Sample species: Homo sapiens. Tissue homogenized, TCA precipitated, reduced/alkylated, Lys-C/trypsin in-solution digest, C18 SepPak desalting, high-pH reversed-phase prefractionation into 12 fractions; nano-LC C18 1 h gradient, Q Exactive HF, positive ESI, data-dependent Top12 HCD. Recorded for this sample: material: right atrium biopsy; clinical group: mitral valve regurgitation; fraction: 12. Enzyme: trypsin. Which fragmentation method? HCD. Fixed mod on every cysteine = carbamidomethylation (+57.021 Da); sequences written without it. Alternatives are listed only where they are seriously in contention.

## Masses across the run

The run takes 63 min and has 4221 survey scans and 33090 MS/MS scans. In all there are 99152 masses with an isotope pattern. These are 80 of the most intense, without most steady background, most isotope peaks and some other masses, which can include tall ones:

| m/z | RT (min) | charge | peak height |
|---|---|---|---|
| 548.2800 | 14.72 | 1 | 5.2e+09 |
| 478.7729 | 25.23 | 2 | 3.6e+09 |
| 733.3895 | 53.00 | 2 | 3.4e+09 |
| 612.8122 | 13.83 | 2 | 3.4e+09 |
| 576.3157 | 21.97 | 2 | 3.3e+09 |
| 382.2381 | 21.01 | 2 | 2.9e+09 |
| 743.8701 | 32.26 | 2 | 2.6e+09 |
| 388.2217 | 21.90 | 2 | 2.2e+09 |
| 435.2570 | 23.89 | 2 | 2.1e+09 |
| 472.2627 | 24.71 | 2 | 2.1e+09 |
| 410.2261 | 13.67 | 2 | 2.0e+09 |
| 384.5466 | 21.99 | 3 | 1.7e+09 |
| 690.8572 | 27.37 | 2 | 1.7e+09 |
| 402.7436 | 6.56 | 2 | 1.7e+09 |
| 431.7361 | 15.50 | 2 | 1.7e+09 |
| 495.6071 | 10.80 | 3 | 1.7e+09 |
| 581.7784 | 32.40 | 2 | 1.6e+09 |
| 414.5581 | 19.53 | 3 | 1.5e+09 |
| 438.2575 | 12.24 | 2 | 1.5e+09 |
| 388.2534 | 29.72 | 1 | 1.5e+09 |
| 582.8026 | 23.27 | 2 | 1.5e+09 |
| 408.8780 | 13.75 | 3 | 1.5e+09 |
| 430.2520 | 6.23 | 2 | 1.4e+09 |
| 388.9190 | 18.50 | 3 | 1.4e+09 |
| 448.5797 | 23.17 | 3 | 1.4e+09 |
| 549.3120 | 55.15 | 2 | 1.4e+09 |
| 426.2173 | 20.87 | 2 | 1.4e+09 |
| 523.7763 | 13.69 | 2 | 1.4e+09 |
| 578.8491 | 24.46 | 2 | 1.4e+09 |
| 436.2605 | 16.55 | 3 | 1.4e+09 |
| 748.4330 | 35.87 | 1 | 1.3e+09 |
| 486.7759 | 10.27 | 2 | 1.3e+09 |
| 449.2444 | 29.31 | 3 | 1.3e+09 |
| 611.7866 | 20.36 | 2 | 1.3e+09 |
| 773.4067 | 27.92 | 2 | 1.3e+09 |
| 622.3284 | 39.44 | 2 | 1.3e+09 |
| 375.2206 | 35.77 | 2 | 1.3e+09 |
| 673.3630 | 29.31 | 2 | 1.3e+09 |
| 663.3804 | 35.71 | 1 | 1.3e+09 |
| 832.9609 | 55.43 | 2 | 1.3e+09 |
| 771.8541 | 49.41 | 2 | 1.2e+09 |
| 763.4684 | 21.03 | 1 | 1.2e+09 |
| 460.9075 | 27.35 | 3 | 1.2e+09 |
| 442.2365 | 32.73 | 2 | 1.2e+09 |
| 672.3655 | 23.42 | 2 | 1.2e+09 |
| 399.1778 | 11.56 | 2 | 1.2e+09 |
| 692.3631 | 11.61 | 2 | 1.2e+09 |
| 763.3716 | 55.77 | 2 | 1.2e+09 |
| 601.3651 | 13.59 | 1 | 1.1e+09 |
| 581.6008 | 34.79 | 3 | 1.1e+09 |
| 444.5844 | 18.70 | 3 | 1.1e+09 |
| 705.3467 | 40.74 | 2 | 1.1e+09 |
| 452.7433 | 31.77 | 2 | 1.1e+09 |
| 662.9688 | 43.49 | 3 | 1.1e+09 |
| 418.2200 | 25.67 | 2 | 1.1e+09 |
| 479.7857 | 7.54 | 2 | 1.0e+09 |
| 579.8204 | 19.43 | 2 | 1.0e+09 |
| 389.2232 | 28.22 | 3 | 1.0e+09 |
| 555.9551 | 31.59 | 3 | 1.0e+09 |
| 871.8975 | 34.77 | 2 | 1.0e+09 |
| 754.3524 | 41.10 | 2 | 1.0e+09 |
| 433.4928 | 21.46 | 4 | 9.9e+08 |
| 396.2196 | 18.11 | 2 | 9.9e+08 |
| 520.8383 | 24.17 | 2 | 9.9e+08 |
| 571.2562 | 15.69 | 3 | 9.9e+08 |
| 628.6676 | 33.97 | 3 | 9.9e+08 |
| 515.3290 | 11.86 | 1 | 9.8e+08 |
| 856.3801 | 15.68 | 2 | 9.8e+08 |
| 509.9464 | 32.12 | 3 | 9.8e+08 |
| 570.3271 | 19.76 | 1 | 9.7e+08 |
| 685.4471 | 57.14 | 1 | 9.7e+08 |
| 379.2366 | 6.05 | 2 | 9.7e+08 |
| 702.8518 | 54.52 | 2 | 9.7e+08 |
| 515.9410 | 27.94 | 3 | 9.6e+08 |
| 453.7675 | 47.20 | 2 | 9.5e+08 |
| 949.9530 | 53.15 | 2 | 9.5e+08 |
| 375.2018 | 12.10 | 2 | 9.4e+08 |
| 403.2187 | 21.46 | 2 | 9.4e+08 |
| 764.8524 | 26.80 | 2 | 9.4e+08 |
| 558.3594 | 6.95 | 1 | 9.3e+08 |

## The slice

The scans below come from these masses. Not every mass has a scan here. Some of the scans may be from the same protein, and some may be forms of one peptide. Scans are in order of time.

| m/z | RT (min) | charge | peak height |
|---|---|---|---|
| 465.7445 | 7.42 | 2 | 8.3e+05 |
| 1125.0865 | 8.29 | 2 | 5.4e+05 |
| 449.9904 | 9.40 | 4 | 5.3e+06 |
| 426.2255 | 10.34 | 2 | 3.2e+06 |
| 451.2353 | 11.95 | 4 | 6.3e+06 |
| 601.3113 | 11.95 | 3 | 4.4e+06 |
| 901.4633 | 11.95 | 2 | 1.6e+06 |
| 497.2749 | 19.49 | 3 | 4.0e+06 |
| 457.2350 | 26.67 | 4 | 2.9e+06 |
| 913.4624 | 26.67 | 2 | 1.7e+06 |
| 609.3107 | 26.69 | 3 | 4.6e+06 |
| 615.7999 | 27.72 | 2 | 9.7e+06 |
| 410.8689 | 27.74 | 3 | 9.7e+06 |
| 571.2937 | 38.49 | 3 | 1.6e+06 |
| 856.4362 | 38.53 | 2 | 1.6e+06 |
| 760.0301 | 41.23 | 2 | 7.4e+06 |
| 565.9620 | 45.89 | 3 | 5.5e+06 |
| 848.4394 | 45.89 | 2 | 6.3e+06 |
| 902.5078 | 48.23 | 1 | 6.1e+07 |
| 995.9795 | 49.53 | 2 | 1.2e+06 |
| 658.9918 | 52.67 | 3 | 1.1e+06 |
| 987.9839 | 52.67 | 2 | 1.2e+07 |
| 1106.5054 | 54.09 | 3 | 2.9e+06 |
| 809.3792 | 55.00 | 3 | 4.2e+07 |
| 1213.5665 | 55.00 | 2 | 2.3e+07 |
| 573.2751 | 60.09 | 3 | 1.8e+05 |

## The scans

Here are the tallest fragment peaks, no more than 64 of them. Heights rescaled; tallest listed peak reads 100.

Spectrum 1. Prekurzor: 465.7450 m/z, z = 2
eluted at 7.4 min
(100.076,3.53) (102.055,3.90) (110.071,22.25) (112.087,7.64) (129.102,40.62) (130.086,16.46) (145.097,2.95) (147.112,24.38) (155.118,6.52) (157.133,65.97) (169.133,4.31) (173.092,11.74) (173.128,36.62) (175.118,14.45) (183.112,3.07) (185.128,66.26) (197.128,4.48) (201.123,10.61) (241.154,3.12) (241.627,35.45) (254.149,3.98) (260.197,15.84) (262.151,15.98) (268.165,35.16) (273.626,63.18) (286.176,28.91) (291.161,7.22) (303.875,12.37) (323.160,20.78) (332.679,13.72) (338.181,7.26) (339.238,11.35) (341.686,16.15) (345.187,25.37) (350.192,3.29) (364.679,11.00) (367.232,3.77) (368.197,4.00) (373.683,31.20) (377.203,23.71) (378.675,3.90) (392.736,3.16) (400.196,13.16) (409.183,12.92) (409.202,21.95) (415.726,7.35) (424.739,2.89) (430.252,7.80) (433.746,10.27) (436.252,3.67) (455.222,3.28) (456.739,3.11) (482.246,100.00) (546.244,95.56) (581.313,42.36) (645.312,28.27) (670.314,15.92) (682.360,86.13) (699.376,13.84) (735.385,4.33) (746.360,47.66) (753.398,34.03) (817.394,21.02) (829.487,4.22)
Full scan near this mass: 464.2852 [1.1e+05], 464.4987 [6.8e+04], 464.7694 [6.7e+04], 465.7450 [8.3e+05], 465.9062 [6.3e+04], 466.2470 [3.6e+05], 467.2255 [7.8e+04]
Shortlist:
1. LATVHM(ox)SR, 0.99
Source protein: Putative lipid scramblase CLPTM1 (CLPTM1, O96005)
Assigned peaks:
y1: 175.118
y2: 262.151
y3: 409.183
y4: 546.244
y4++: 273.626
y5: 645.312
y5++: 323.160
y6: 746.360
y6++: 373.683
y7: 817.394
y7++: 409.202
b2: 185.128
b3: 286.176
y3-CH4SO: 345.187
y4-CH4SO: 482.246
y4-CH4SO++: 241.627
y5-CH4SO: 581.313
y5-CH4SO++: 291.161
y6-CH4SO: 682.360
y6-CH4SO++: 341.686
y6-H2O++: 364.679
y7-CH4SO: 753.398
y7-CH4SO++: 377.203
y7-H2O++: 400.196
b3-H2O: 268.165
b4-H2O: 367.232
a2: 157.133
precursor-CH4SO++: 433.746
precursor-H2O++: 456.739
internal AT-CO: 145.097
internal AT: 173.092
internal TV-CO: 173.128
internal TV-H2O: 183.112
internal TV: 201.123
internal TVH: 338.181
immonium H: 110.071
immonium R-NH3: 112.087

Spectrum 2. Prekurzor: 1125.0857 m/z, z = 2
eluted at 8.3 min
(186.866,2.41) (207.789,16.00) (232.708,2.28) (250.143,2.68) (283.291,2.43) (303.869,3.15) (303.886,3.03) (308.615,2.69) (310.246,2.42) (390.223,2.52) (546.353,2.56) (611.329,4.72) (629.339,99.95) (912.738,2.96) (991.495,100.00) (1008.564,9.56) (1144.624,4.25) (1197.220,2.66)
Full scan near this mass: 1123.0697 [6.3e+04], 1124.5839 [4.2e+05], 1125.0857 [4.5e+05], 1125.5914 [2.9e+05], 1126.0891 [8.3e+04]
Shortlist: unknown

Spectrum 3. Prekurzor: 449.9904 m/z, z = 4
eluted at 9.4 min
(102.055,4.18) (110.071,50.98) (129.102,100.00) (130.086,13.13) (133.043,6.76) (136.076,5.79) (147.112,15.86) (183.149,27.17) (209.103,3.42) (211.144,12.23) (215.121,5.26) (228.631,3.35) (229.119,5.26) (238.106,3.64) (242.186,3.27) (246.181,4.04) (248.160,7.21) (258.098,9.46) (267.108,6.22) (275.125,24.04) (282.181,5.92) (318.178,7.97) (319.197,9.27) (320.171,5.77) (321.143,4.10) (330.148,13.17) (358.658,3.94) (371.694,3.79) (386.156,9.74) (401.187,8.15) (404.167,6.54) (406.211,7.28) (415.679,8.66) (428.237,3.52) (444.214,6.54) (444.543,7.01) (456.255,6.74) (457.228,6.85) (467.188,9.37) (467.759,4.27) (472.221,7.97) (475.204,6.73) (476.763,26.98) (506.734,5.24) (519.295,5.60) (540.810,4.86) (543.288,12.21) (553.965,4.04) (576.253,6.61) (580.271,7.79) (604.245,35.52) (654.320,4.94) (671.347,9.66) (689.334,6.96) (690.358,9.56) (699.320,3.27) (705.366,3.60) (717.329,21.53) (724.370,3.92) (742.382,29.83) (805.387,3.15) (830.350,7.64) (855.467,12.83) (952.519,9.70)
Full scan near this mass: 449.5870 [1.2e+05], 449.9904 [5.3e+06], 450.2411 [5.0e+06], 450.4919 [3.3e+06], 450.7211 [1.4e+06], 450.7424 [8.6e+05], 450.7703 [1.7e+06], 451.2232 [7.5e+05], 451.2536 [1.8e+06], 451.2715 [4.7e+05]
Shortlist: no reliable match

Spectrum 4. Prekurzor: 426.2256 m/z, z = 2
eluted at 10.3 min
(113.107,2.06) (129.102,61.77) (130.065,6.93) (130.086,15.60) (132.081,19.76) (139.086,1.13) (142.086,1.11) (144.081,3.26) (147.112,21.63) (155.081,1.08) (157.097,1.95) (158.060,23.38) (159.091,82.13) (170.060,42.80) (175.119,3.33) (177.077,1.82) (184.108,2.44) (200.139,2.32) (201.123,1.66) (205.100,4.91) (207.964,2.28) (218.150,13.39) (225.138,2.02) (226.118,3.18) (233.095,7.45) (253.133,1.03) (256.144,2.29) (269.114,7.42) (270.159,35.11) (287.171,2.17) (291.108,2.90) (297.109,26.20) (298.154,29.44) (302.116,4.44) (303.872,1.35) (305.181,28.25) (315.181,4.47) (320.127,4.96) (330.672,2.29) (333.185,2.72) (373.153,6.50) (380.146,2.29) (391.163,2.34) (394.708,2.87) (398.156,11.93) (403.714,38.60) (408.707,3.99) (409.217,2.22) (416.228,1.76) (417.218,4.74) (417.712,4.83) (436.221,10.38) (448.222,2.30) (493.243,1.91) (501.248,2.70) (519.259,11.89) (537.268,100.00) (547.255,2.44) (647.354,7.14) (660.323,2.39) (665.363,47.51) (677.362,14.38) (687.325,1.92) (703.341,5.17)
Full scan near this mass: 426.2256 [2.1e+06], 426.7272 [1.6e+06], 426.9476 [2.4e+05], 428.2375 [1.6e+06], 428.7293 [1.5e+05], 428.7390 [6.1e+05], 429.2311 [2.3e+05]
Shortlist:
1. WKTMSAK, 0.99
Source protein: High mobility group protein B2 (HMGB2, P26583) (or a close relative)
Assigned peaks:
y1: 147.112
y2: 218.150
y3: 305.181
y4: 436.221
y5: 537.268
y6: 665.363
y6++: 333.185
b2: 315.181
b3: 416.228
y1-H2O: 129.102
y1-NH3: 130.086
y2-H2O: 200.139
y2-NH3: 201.123
y3-H2O: 287.171
y5-H2O: 519.259
y6-H2O: 647.354
b2-NH3: 298.154
b6-H2O: 687.325
precursor-H2O++: 417.218
precursor-NH3++: 417.712
internal TM-CO: 205.100
internal TM: 233.095
internal TMS-H2O: 302.116
internal TMS: 320.127
internal TMSA: 391.163
internal KTMS: 448.222
immonium W: 159.091

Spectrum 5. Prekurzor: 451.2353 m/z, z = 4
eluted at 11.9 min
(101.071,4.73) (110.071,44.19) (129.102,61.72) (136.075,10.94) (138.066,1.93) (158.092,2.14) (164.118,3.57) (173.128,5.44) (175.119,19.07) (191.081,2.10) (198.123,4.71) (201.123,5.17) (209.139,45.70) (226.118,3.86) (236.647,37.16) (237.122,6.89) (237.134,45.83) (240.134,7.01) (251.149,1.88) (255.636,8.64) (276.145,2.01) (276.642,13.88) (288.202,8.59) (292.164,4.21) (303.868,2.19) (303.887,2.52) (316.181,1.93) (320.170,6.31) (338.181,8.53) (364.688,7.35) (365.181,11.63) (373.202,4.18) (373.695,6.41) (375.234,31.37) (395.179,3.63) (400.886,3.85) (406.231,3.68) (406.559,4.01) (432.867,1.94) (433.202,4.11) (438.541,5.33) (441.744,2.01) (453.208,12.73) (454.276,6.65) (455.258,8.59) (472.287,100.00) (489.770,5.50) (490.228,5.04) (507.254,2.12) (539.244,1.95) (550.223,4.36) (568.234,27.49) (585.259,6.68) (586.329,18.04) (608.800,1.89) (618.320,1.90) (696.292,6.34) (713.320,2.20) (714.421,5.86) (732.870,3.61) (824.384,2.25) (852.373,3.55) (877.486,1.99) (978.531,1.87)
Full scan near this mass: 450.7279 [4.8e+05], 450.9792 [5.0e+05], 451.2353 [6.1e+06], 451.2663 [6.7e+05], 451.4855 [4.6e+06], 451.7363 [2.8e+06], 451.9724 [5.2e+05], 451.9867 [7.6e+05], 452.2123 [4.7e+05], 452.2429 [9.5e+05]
Shortlist:
1. HVTDDQKTYKNPSLR, 0.99
Source protein: Adenylyl cyclase-associated protein 2 (CAP2, P40123)
Assigned peaks:
y1: 175.119
y2: 288.202
y3: 375.234
y4: 472.287
y4++: 236.647
y5: 586.329
y6: 714.421
y7: 877.486
y8: 978.531
y8++: 489.770
y12++: 732.870
b2: 237.134
b3: 338.181
b4: 453.208
b5: 568.234
b6: 696.292
b7: 824.384
b10++: 608.800
y1-NH3: 158.092
y4-H2O: 454.276
y4-NH3: 455.258
b3-H2O: 320.170
b5-H2O: 550.223
a2: 209.139
internal VT-CO: 173.128
internal VT: 201.123
internal YK: 292.164
internal TYKN: 507.254
immonium Q: 101.071
immonium H: 110.071
immonium Y: 136.075

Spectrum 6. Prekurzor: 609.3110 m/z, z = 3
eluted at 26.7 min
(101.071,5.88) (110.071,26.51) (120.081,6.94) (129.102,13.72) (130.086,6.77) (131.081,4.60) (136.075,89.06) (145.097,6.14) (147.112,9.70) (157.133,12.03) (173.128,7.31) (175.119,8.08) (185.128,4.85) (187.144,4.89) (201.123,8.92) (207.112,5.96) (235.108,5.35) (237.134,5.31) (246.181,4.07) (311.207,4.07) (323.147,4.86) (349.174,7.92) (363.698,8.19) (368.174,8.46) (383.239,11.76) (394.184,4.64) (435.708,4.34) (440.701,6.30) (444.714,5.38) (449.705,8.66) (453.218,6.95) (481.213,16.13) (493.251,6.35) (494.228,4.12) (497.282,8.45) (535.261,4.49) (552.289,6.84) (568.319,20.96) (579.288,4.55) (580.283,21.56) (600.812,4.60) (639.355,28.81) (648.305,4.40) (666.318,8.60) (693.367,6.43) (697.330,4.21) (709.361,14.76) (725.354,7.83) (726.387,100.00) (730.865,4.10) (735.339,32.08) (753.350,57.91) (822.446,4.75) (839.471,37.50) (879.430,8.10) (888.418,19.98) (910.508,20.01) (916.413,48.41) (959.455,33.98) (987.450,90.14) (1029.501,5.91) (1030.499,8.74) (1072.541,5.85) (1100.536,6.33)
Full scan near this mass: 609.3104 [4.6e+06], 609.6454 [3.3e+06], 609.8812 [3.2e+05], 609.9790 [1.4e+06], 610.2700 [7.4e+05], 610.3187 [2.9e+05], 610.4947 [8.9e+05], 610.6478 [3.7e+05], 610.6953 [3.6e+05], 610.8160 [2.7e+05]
Shortlist:
1. SRSFTSSYAISAANHVK, 0.99
Source protein: cGMP-inhibited 3',5'-cyclic phosphodiesterase 3A (PDE3A, Q14432)
Assigned peaks:
y1: 147.112
y2: 246.181
y3: 383.239
y4: 497.282
y5: 568.319
y6: 639.355
y7: 726.387
y7++: 363.698
y8: 839.471
y9: 910.508
b5: 579.288
b6: 666.318
b7: 753.350
b8: 916.413
b9: 987.450
b9++: 494.228
b10: 1100.536
y1-H2O: 129.102
y1-NH3: 130.086
y7-NH3: 709.361
y8-NH3: 822.446
b6-H2O: 648.305
b7-H2O: 735.339
b7-H2O++: 368.174
b8-H2O++: 449.705
a7: 725.354
a8: 888.418
a9: 959.455
a10: 1072.541
internal AI-CO: 157.133
internal IS-CO: 173.128
internal AI: 185.128
internal IS: 201.123
internal SF-CO: 207.112
internal SF: 235.108
internal HV: 237.134
internal ANH: 323.147
internal AANH: 394.184
immonium H: 110.071
immonium F: 120.081
immonium Y: 136.075

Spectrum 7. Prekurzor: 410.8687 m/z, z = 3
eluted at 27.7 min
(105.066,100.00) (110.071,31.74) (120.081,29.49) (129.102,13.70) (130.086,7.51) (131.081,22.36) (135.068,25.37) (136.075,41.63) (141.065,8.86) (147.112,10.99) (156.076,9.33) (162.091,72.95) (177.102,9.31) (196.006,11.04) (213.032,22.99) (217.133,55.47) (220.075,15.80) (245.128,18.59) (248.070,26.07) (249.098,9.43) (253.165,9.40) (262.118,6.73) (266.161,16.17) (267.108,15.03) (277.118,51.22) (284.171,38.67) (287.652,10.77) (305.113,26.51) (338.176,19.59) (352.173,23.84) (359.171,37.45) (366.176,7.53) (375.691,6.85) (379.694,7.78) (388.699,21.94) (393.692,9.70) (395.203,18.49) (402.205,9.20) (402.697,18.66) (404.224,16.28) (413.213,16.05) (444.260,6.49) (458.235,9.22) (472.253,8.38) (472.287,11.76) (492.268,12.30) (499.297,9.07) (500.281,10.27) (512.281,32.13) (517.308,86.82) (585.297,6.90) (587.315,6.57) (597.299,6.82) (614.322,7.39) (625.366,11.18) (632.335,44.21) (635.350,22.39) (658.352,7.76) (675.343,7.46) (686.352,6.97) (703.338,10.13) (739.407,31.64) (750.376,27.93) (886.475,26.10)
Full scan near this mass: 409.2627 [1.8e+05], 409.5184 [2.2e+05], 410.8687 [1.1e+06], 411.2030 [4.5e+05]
Shortlist:
1. SCPFNIVEHK, 0.99
Source protein: F-box only protein 40 (FBXO40, Q9UH90)
Assigned peaks:
y1: 147.112
y2: 284.171
y3: 413.213
y4: 512.281
y5: 625.366
y6: 739.407
y7: 886.475
y8++: 492.268
b2: 248.070
y1-H2O: 129.102
y1-NH3: 130.086
y2-H2O: 266.161
y3-H2O: 395.203
a2: 220.075
internal PFN: 359.171
internal VEH: 366.176
internal PFNI: 472.253
immonium H: 110.071
immonium F: 120.081

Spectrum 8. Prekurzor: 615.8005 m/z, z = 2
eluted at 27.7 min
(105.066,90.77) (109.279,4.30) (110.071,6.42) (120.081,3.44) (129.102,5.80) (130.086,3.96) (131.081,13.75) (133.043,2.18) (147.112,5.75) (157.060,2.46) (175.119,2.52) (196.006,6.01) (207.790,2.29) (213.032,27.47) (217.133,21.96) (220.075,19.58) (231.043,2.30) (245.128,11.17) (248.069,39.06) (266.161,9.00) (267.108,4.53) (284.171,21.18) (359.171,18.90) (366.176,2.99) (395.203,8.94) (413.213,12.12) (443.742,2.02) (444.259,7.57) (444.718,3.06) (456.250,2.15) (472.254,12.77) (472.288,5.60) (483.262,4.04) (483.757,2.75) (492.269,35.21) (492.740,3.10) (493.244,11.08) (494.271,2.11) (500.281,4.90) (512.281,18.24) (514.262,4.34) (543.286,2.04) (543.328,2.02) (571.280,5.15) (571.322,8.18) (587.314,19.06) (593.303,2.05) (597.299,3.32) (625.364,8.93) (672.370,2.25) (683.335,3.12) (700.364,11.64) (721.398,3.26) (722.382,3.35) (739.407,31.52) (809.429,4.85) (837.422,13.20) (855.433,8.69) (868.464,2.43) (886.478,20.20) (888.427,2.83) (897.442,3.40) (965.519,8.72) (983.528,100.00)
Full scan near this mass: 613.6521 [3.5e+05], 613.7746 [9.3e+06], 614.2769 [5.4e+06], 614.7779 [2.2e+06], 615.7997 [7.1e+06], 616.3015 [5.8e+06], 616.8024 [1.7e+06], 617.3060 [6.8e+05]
The same neutral mass as scan 7, in a different charge state and at about the same time. The peaks in common include scan 7's y1, y2, y3, y4, y5, y6, y7 and y8++.
Shortlist:
1. SCPFNIVEHK, 0.99
Source protein: F-box only protein 40 (FBXO40, Q9UH90)
Assigned peaks:
y1: 147.112
y2: 284.171
y3: 413.213
y4: 512.281
y5: 625.364
y6: 739.407
y7: 886.478
y7++: 443.742
y8: 983.528
y8++: 492.269
b2: 248.069
y1-H2O: 129.102
y1-NH3: 130.086
y2-H2O: 266.161
y3-H2O: 395.203
y4-H2O: 494.271
y6-H2O: 721.398
y6-NH3: 722.382
y7-H2O: 868.464
y8-H2O: 965.519
y8-H2O++: 483.262
y8-NH3++: 483.757
a2: 220.075
internal PF-CO: 217.133
internal PF: 245.128
internal EH: 267.108
internal PFN: 359.171
internal VEH: 366.176
internal PFNI: 472.254
internal PFNIV: 571.322
internal PFNIVE: 700.364
immonium H: 110.071
immonium F: 120.081
immonium C(cam): 133.043

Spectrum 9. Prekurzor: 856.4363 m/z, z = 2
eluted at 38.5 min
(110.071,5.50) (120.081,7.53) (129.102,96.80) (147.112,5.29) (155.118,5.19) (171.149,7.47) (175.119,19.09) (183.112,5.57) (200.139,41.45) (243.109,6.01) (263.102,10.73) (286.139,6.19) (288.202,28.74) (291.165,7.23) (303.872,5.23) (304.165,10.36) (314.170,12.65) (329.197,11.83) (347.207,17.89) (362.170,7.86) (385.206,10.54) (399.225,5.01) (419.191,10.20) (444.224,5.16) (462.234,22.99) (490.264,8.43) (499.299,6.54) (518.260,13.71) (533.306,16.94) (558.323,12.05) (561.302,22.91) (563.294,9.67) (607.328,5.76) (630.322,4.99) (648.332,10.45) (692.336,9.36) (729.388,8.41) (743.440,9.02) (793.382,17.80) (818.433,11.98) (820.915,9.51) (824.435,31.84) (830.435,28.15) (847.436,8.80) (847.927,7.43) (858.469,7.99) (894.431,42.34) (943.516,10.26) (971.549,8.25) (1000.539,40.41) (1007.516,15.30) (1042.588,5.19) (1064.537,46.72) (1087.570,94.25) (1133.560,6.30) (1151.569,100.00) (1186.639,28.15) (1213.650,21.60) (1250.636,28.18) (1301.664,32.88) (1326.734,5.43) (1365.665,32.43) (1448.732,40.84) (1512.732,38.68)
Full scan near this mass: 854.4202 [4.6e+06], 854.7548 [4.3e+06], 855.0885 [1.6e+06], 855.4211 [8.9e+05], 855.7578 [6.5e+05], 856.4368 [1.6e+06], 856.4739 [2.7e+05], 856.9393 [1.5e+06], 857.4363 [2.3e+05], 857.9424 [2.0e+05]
Shortlist:
1. AKFDVSGLTTEQM(ox)LR, 0.99
Source protein: Exopolyphosphatase PRUNE1 (PRUNE1, Q86TP1)
Assigned peaks:
y1: 175.119
y2: 288.202
y4: 563.294
y5: 692.336
y6: 793.382
y7: 894.431
y8: 1007.516
y9: 1064.537
y10: 1151.569
y11: 1250.636
y12: 1365.665
y13: 1512.732
y14++: 820.915
b2: 200.139
b3: 347.207
b4: 462.234
b5: 561.302
b6: 648.332
b8: 818.433
y4-CH4SO: 499.299
y6-CH4SO: 729.388
y7-CH4SO: 830.435
y8-CH4SO: 943.516
y9-CH4SO: 1000.539
y10-CH4SO: 1087.570
y10-H2O: 1133.560
y11-CH4SO: 1186.639
y12-CH4SO: 1301.664
y13-CH4SO: 1448.732
b2-NH3: 183.112
b3-H2O: 329.197
b4-H2O: 444.224
b6-H2O: 630.322
a5: 533.306
precursor-CH4SO++: 824.435
precursor-H2O++: 847.436
precursor-NH3++: 847.927
internal FD: 263.102
internal FDV: 362.170
internal KFDV: 490.264
immonium F: 120.081

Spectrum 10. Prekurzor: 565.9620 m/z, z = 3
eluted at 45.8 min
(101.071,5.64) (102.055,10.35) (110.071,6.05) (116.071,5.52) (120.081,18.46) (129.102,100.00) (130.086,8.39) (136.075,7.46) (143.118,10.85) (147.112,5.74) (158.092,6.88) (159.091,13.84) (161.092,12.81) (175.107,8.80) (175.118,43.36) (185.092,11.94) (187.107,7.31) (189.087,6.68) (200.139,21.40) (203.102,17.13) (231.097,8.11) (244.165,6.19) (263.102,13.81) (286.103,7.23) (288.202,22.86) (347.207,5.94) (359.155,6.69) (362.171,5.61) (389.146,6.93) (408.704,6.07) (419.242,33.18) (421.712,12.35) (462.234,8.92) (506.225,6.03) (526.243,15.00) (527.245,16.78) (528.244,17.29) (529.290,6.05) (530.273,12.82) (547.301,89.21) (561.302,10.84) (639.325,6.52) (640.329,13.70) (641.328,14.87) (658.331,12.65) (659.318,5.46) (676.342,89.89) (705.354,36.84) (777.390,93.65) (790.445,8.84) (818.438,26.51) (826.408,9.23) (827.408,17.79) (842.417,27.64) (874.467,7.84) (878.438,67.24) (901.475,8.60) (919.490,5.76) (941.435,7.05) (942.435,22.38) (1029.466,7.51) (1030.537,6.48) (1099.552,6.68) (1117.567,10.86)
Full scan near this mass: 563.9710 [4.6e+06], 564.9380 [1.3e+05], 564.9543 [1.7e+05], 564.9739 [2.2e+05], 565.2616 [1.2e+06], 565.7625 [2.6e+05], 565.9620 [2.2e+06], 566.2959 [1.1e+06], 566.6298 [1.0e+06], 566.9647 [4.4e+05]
Relative to scan 9, the neutral mass is about 15.99 Da lighter. Recurring here: that scan's b2, b3, b4, b5, b8, y1 and y2. Shifted by that mass: scan 9's y4 to 547.301, y5 to 676.342, y6 to 777.390, y7 to 878.438.
Shortlist:
1. AKFDVSGLTTEQMLR, 0.98
Source protein: Exopolyphosphatase PRUNE1 (PRUNE1, Q86TP1)
Assigned peaks:
y1: 175.118
y2: 288.202
y3: 419.242
y4: 547.301
y5: 676.342
y6: 777.390
y7: 878.438
b2: 200.139
b3: 347.207
b4: 462.234
b5: 561.302
b7: 705.354
b8: 818.438
b9: 919.490
b12++: 639.325
y1-NH3: 158.092
y4-H2O: 529.290
y4-NH3: 530.273
y5-H2O: 658.331
y5-NH3: 659.318
y9-H2O: 1030.537
y10-H2O: 1117.567
b9-H2O: 901.475
a8: 790.445
internal TT-CO: 175.107
internal TT-H2O: 185.092
internal VS: 187.107
internal TT: 203.102
internal TE: 231.097
internal FD: 263.102
internal TEQ: 359.155
internal FDV: 362.171
internal EQM: 389.146
immonium Q: 101.071
immonium E: 102.055
immonium F: 120.081

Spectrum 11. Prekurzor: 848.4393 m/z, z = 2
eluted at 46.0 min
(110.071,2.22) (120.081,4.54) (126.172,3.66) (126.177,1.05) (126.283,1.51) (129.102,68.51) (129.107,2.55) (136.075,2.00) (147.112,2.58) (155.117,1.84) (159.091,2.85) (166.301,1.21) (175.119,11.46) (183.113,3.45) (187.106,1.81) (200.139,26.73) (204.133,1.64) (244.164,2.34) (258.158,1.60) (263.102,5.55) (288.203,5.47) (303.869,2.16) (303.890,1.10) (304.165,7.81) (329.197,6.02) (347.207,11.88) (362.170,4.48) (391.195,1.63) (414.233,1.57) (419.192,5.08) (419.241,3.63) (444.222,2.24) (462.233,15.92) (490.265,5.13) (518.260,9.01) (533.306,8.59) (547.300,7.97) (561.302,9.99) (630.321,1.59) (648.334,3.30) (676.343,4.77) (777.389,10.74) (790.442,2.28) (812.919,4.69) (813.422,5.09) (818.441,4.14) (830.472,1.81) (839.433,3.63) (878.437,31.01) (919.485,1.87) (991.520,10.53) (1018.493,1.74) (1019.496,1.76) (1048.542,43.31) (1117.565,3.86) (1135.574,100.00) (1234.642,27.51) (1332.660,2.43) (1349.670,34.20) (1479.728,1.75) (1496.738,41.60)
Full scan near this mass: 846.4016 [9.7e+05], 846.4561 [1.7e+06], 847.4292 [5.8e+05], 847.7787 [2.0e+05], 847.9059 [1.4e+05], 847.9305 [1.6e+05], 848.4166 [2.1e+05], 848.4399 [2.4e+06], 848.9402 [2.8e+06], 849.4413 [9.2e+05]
Same neutral mass as scan 10, in a different charge state and at about the same time. Shared peaks include that scan's b9, y1, y2, y3, y4, y5, y6 and y7.
Shortlist:
1. AKFDVSGLTTEQMLR, 0.99
Source protein: Exopolyphosphatase PRUNE1 (PRUNE1, Q86TP1)
Assigned peaks:
y1: 175.119
y2: 288.203
y3: 419.241
y4: 547.300
y5: 676.343
y6: 777.389
y7: 878.437
y8: 991.520
y9: 1048.542
y10: 1135.574
y11: 1234.642
y12: 1349.670
y13: 1496.738
y14++: 812.919
b2: 200.139
b3: 347.207
b4: 462.233
b5: 561.302
b6: 648.334
b8: 818.441
b9: 919.485
y10-H2O: 1117.565
b2-NH3: 183.113
b3-H2O: 329.197
b4-H2O: 444.222
b6-H2O: 630.321
a5: 533.306
a8: 790.442
precursor-H2O++: 839.433
internal VS: 187.106
internal FD: 263.102
internal FDV: 362.170
internal KFD: 391.195
internal KFDV: 490.265
immonium F: 120.081
y14++ isotope: 813.422

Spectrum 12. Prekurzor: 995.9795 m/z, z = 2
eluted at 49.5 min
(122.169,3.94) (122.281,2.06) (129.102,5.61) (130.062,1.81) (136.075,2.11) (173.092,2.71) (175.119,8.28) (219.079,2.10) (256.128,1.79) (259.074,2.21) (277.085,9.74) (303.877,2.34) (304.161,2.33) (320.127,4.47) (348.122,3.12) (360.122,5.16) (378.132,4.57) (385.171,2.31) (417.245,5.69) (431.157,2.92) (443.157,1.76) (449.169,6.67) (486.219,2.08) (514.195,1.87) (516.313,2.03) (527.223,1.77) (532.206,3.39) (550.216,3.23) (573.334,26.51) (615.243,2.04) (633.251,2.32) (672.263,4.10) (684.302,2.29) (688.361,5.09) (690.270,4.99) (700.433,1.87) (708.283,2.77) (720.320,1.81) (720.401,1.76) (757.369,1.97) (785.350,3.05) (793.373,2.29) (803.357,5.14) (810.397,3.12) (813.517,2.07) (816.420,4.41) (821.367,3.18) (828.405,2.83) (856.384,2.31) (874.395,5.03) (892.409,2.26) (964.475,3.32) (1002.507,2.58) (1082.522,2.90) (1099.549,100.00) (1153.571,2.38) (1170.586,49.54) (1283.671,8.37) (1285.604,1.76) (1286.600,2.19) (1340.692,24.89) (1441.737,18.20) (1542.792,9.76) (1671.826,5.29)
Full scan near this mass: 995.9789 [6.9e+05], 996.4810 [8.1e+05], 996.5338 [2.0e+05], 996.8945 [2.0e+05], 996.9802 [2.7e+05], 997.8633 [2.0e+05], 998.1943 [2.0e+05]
Shortlist:
1. TAM(ox)ETTGLAPWQDGVLER, 0.99
Source protein: F-box only protein 40 (FBXO40, Q9UH90)
Assigned peaks:
y1: 175.119
y2: 304.161
y3: 417.245
y4: 516.313
y5: 573.334
y6: 688.361
y7: 816.420
y9: 1099.549
y10: 1170.586
y11: 1283.671
y12: 1340.692
y13: 1441.737
y14: 1542.792
y15: 1671.826
b2: 173.092
b3: 320.127
b4: 449.169
b5: 550.216
b7: 708.283
b8: 821.367
b9: 892.409
y9-NH3: 1082.522
b3-CH4SO: 256.128
b4-CH4SO: 385.171
b4-H2O: 431.157
b5-CH4SO: 486.219
b5-H2O: 532.206
b6-H2O: 633.251
b7-H2O: 690.270
b8-CH4SO: 757.369
b8-H2O: 803.357
b9-CH4SO: 828.405
b9-H2O: 874.395
a8: 793.373
internal AM(ox): 219.079
internal M(ox)E-H2O: 259.074
internal M(ox)E: 277.085
internal AM(ox)E: 348.122
internal M(ox)ET-H2O: 360.122
internal M(ox)ET: 378.132
internal PWQD: 527.223

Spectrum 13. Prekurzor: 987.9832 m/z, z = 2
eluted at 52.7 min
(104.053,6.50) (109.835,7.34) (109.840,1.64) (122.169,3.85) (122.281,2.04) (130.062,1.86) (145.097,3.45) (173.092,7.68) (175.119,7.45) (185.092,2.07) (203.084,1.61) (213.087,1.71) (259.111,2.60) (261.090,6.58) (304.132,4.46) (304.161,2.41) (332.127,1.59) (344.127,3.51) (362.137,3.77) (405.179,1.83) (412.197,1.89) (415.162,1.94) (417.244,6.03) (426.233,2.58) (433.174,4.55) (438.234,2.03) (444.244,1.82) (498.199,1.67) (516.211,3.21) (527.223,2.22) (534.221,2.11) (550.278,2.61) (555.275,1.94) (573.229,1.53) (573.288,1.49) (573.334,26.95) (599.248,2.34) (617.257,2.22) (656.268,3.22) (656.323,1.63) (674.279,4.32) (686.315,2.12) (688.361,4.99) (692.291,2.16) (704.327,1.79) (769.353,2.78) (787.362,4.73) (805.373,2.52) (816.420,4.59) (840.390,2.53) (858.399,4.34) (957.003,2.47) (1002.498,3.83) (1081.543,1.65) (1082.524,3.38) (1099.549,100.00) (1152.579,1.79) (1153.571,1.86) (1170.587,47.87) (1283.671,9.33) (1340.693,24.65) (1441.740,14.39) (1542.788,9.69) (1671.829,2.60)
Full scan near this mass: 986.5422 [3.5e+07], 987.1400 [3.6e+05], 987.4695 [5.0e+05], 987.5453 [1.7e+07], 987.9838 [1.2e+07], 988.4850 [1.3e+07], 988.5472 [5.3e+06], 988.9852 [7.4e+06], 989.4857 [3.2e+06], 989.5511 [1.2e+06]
Against scan 12, the neutral mass is about 15.99 Da lighter. Shared peaks include scan 12's y6, y7, y9, y10, y11, y12, y13 and y14. Shifted by that mass: scan 12's b3 to 304.132, b4 to 433.174, b5 to 534.221, b7 to 692.291, b8 to 805.373.
Shortlist:
1. TAMETTGLAPWQDGVLER, 0.99
Source protein: F-box only protein 40 (FBXO40, Q9UH90)
Assigned peaks:
y1: 175.119
y2: 304.161
y3: 417.244
y5: 573.334
y6: 688.361
y7: 816.420
y8: 1002.498
y9: 1099.549
y9++: 550.278
y10: 1170.587
y11: 1283.671
y12: 1340.693
y13: 1441.740
y14: 1542.788
b2: 173.092
b3: 304.132
b4: 433.174
b5: 534.221
b7: 692.291
b8: 805.373
y9-H2O: 1081.543
y9-NH3: 1082.524
y10-H2O: 1152.579
y10-NH3: 1153.571
b4-H2O: 415.162
b5-H2O: 516.211
b6-H2O: 617.257
b7-H2O: 674.279
b8-H2O: 787.362
b9-H2O: 858.399
a2: 145.097
a4: 405.179
internal AM: 203.084
internal ME: 261.090
internal AME: 332.127
internal MET-H2O: 344.127
internal MET: 362.137
internal PWQ: 412.197
internal PWQD: 527.223
immonium M: 104.053

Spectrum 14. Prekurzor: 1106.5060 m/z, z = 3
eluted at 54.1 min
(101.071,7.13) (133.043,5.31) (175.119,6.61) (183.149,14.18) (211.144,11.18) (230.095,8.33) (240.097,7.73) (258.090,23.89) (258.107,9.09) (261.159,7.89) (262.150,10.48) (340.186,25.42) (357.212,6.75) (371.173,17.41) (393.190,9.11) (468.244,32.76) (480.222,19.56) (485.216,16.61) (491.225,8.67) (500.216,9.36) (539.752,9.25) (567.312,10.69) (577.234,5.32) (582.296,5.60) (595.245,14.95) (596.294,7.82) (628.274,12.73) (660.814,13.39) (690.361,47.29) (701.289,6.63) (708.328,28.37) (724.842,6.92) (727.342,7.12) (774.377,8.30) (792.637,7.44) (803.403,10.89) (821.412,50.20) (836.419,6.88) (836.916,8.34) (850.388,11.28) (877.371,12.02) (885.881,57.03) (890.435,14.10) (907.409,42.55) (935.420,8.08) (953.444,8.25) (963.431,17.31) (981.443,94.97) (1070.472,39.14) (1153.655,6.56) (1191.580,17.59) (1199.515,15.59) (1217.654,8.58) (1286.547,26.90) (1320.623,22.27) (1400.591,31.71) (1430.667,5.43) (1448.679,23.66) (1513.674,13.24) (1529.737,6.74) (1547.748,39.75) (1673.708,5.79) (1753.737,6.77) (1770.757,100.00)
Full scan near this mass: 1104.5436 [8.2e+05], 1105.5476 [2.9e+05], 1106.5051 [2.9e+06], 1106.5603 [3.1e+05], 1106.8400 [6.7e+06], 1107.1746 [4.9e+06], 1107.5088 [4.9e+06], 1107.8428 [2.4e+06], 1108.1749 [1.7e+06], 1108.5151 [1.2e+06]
Shortlist:
1. EAEHQLLCPLEQVPCLNSEYGCPLSMSR, 0.99
Source protein: F-box only protein 40 (FBXO40, Q9UH90)
Assigned peaks:
y1: 175.119
y2: 262.150
y3: 393.190
y4: 480.222
y6: 690.361
y7: 850.388
y8: 907.409
y9: 1070.472
y10: 1199.515
y11: 1286.547
y12: 1400.591
y13: 1513.674
y14: 1673.708
y15: 1770.757
y15++: 885.881
y16++: 935.420
b5: 595.245
b6: 708.328
b7: 821.412
b8: 981.443
b8++: 491.225
b9++: 539.752
b10: 1191.580
b10++: 596.294
b11: 1320.623
b11++: 660.814
b12: 1448.679
b12++: 724.842
b13: 1547.748
b13++: 774.377
y15-NH3: 1753.737
y15-NH3++: 877.371
b5-H2O: 577.234
b7-H2O: 803.403
b8-H2O: 963.431
b12-H2O: 1430.667
b13-H2O: 1529.737
a8: 953.444
internal PL-CO: 183.149
internal PL: 211.144
internal CP-CO: 230.095
internal EQ-H2O: 240.097
internal CP: 258.090
internal EQ: 258.107
internal PLE: 340.186
internal LCP: 371.173
internal PLEQ: 468.244
internal QVPC: 485.216
internal CPLE: 500.216
internal PLEQV: 567.312
internal PCLNSE: 701.289
immonium Q: 101.071
immonium C(cam): 133.043

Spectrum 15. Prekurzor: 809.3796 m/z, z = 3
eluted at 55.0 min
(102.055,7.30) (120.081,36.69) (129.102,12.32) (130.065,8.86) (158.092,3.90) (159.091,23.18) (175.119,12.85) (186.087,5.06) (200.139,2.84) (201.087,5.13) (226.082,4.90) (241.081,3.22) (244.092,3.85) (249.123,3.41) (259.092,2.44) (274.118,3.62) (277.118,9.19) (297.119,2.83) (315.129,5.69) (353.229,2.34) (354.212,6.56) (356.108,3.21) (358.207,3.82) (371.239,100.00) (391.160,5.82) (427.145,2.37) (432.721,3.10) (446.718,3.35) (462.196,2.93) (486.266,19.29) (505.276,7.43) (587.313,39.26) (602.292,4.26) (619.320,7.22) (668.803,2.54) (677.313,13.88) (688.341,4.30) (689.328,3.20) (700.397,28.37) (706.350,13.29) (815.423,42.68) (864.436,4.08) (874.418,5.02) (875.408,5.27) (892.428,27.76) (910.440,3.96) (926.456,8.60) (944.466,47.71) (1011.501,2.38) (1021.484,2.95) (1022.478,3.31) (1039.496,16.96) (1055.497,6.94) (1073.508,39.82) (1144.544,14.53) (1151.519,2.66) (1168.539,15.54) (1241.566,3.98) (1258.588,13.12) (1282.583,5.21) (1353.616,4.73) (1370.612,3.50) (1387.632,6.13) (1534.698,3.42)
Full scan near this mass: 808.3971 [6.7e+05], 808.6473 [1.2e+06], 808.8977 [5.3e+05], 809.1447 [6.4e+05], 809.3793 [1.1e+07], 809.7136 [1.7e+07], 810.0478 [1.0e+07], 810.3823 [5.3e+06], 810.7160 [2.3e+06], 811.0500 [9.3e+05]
Shortlist:
1. KASAFNSWFENAEEDLTDPVR, 0.99
Source protein: Spectrin alpha chain, non-erythrocytic 1 (SPTAN1, Q13813)
Assigned peaks:
y1: 175.119
y3: 371.239
y4: 486.266
y5: 587.313
y6: 700.397
y7: 815.423
y8: 944.466
y9: 1073.508
y10: 1144.544
y11: 1258.588
y12: 1387.632
y13: 1534.698
b2: 200.139
b4: 358.207
b5: 505.276
b6: 619.320
b7: 706.350
b8: 892.428
b8++: 446.718
b9: 1039.496
b10: 1168.539
b11: 1282.583
b12: 1353.616
b12++: 677.313
y1-NH3: 158.092
y3-H2O: 353.229
y3-NH3: 354.212
y8-H2O: 926.456
y9-H2O: 1055.497
y11-NH3: 1241.566
y12-NH3: 1370.612
b6-NH3: 602.292
b7-H2O: 688.341
b7-NH3: 689.328
b8-H2O: 874.418
b8-NH3: 875.408
b9-H2O: 1021.484
b9-NH3: 1022.478
b10-NH3: 1151.519
b12-NH3++: 668.803
a8: 864.436
a9: 1011.501
internal NA: 186.087
internal AE: 201.087
internal EN-H2O: 226.082
internal EE-H2O: 241.081
internal EN: 244.092
internal FE-CO: 249.123
internal EE: 259.092
internal SW: 274.118
internal FE: 277.118
internal ENA-H2O: 297.119
internal ENA: 315.129
internal FEN: 391.160
internal FENA: 462.196
immonium E: 102.055
immonium F: 120.081
immonium W: 159.091

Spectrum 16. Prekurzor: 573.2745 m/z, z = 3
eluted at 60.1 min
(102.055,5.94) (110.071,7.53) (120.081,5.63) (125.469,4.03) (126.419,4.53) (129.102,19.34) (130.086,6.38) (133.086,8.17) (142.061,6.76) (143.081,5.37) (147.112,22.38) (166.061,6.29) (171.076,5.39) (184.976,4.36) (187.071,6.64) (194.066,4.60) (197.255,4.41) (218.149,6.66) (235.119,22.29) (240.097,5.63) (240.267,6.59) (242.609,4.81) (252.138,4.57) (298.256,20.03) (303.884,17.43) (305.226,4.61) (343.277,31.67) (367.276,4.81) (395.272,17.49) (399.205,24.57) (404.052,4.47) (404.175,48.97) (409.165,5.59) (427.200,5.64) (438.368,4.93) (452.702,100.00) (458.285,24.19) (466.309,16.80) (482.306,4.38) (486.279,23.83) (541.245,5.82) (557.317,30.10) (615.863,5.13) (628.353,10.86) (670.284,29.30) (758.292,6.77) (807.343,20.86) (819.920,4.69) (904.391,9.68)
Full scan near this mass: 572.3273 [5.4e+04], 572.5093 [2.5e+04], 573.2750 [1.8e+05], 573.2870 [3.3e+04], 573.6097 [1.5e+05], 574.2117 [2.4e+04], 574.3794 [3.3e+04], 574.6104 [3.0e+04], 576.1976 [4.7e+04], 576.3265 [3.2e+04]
Shortlist: unidentified

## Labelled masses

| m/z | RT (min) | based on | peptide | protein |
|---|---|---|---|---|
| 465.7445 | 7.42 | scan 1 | LATVHM(ox)SR | CLPTM1 |
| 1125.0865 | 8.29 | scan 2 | unassigned | - |
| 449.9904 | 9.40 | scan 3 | unassigned | - |
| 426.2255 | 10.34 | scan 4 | WKTMSAK | HMGB2 (or a close relative) |
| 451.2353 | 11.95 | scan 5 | HVTDDQKTYKNPSLR | CAP2 |
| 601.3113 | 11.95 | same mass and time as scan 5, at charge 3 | HVTDDQKTYKNPSLR | CAP2 |
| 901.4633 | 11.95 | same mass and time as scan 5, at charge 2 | HVTDDQKTYKNPSLR | CAP2 |
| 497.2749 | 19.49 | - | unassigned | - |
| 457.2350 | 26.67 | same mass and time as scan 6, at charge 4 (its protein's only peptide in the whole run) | SRSFTSSYAISAANHVK | PDE3A (rests on one peptide) |
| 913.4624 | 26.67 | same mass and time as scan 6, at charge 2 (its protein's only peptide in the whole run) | SRSFTSSYAISAANHVK | PDE3A (rests on one peptide) |
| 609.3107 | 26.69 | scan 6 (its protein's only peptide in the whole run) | SRSFTSSYAISAANHVK | PDE3A (rests on one peptide) |
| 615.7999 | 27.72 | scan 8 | SCPFNIVEHK | FBXO40 |
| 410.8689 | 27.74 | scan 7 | SCPFNIVEHK | FBXO40 |
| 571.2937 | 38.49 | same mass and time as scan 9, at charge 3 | AKFDVSGLTTEQM(ox)LR | PRUNE1 |
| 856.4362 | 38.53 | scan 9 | AKFDVSGLTTEQM(ox)LR | PRUNE1 |
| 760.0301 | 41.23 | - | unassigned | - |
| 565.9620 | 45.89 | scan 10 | AKFDVSGLTTEQMLR | PRUNE1 |
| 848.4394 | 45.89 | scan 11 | AKFDVSGLTTEQMLR | PRUNE1 |
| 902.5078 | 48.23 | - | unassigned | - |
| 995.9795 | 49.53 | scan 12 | TAM(ox)ETTGLAPWQDGVLER | FBXO40 |
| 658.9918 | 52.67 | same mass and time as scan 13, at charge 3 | TAMETTGLAPWQDGVLER | FBXO40 |
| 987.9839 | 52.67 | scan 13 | TAMETTGLAPWQDGVLER | FBXO40 |
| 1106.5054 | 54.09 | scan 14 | EAEHQLLCPLEQVPCLNSEYGCPLSMSR | FBXO40 |
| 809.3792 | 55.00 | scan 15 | KASAFNSWFENAEEDLTDPVR | SPTAN1 |
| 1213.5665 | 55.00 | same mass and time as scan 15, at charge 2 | KASAFNSWFENAEEDLTDPVR | SPTAN1 |
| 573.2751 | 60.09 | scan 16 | unassigned | - |

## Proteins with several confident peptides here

- Scans 7, 8, 12, 13 and 14: 3 peptides of F-box only protein 40 (FBXO40, Q9UH90). These scans cover residues 51-78, 280-297 and 666-675 of its 709 residues.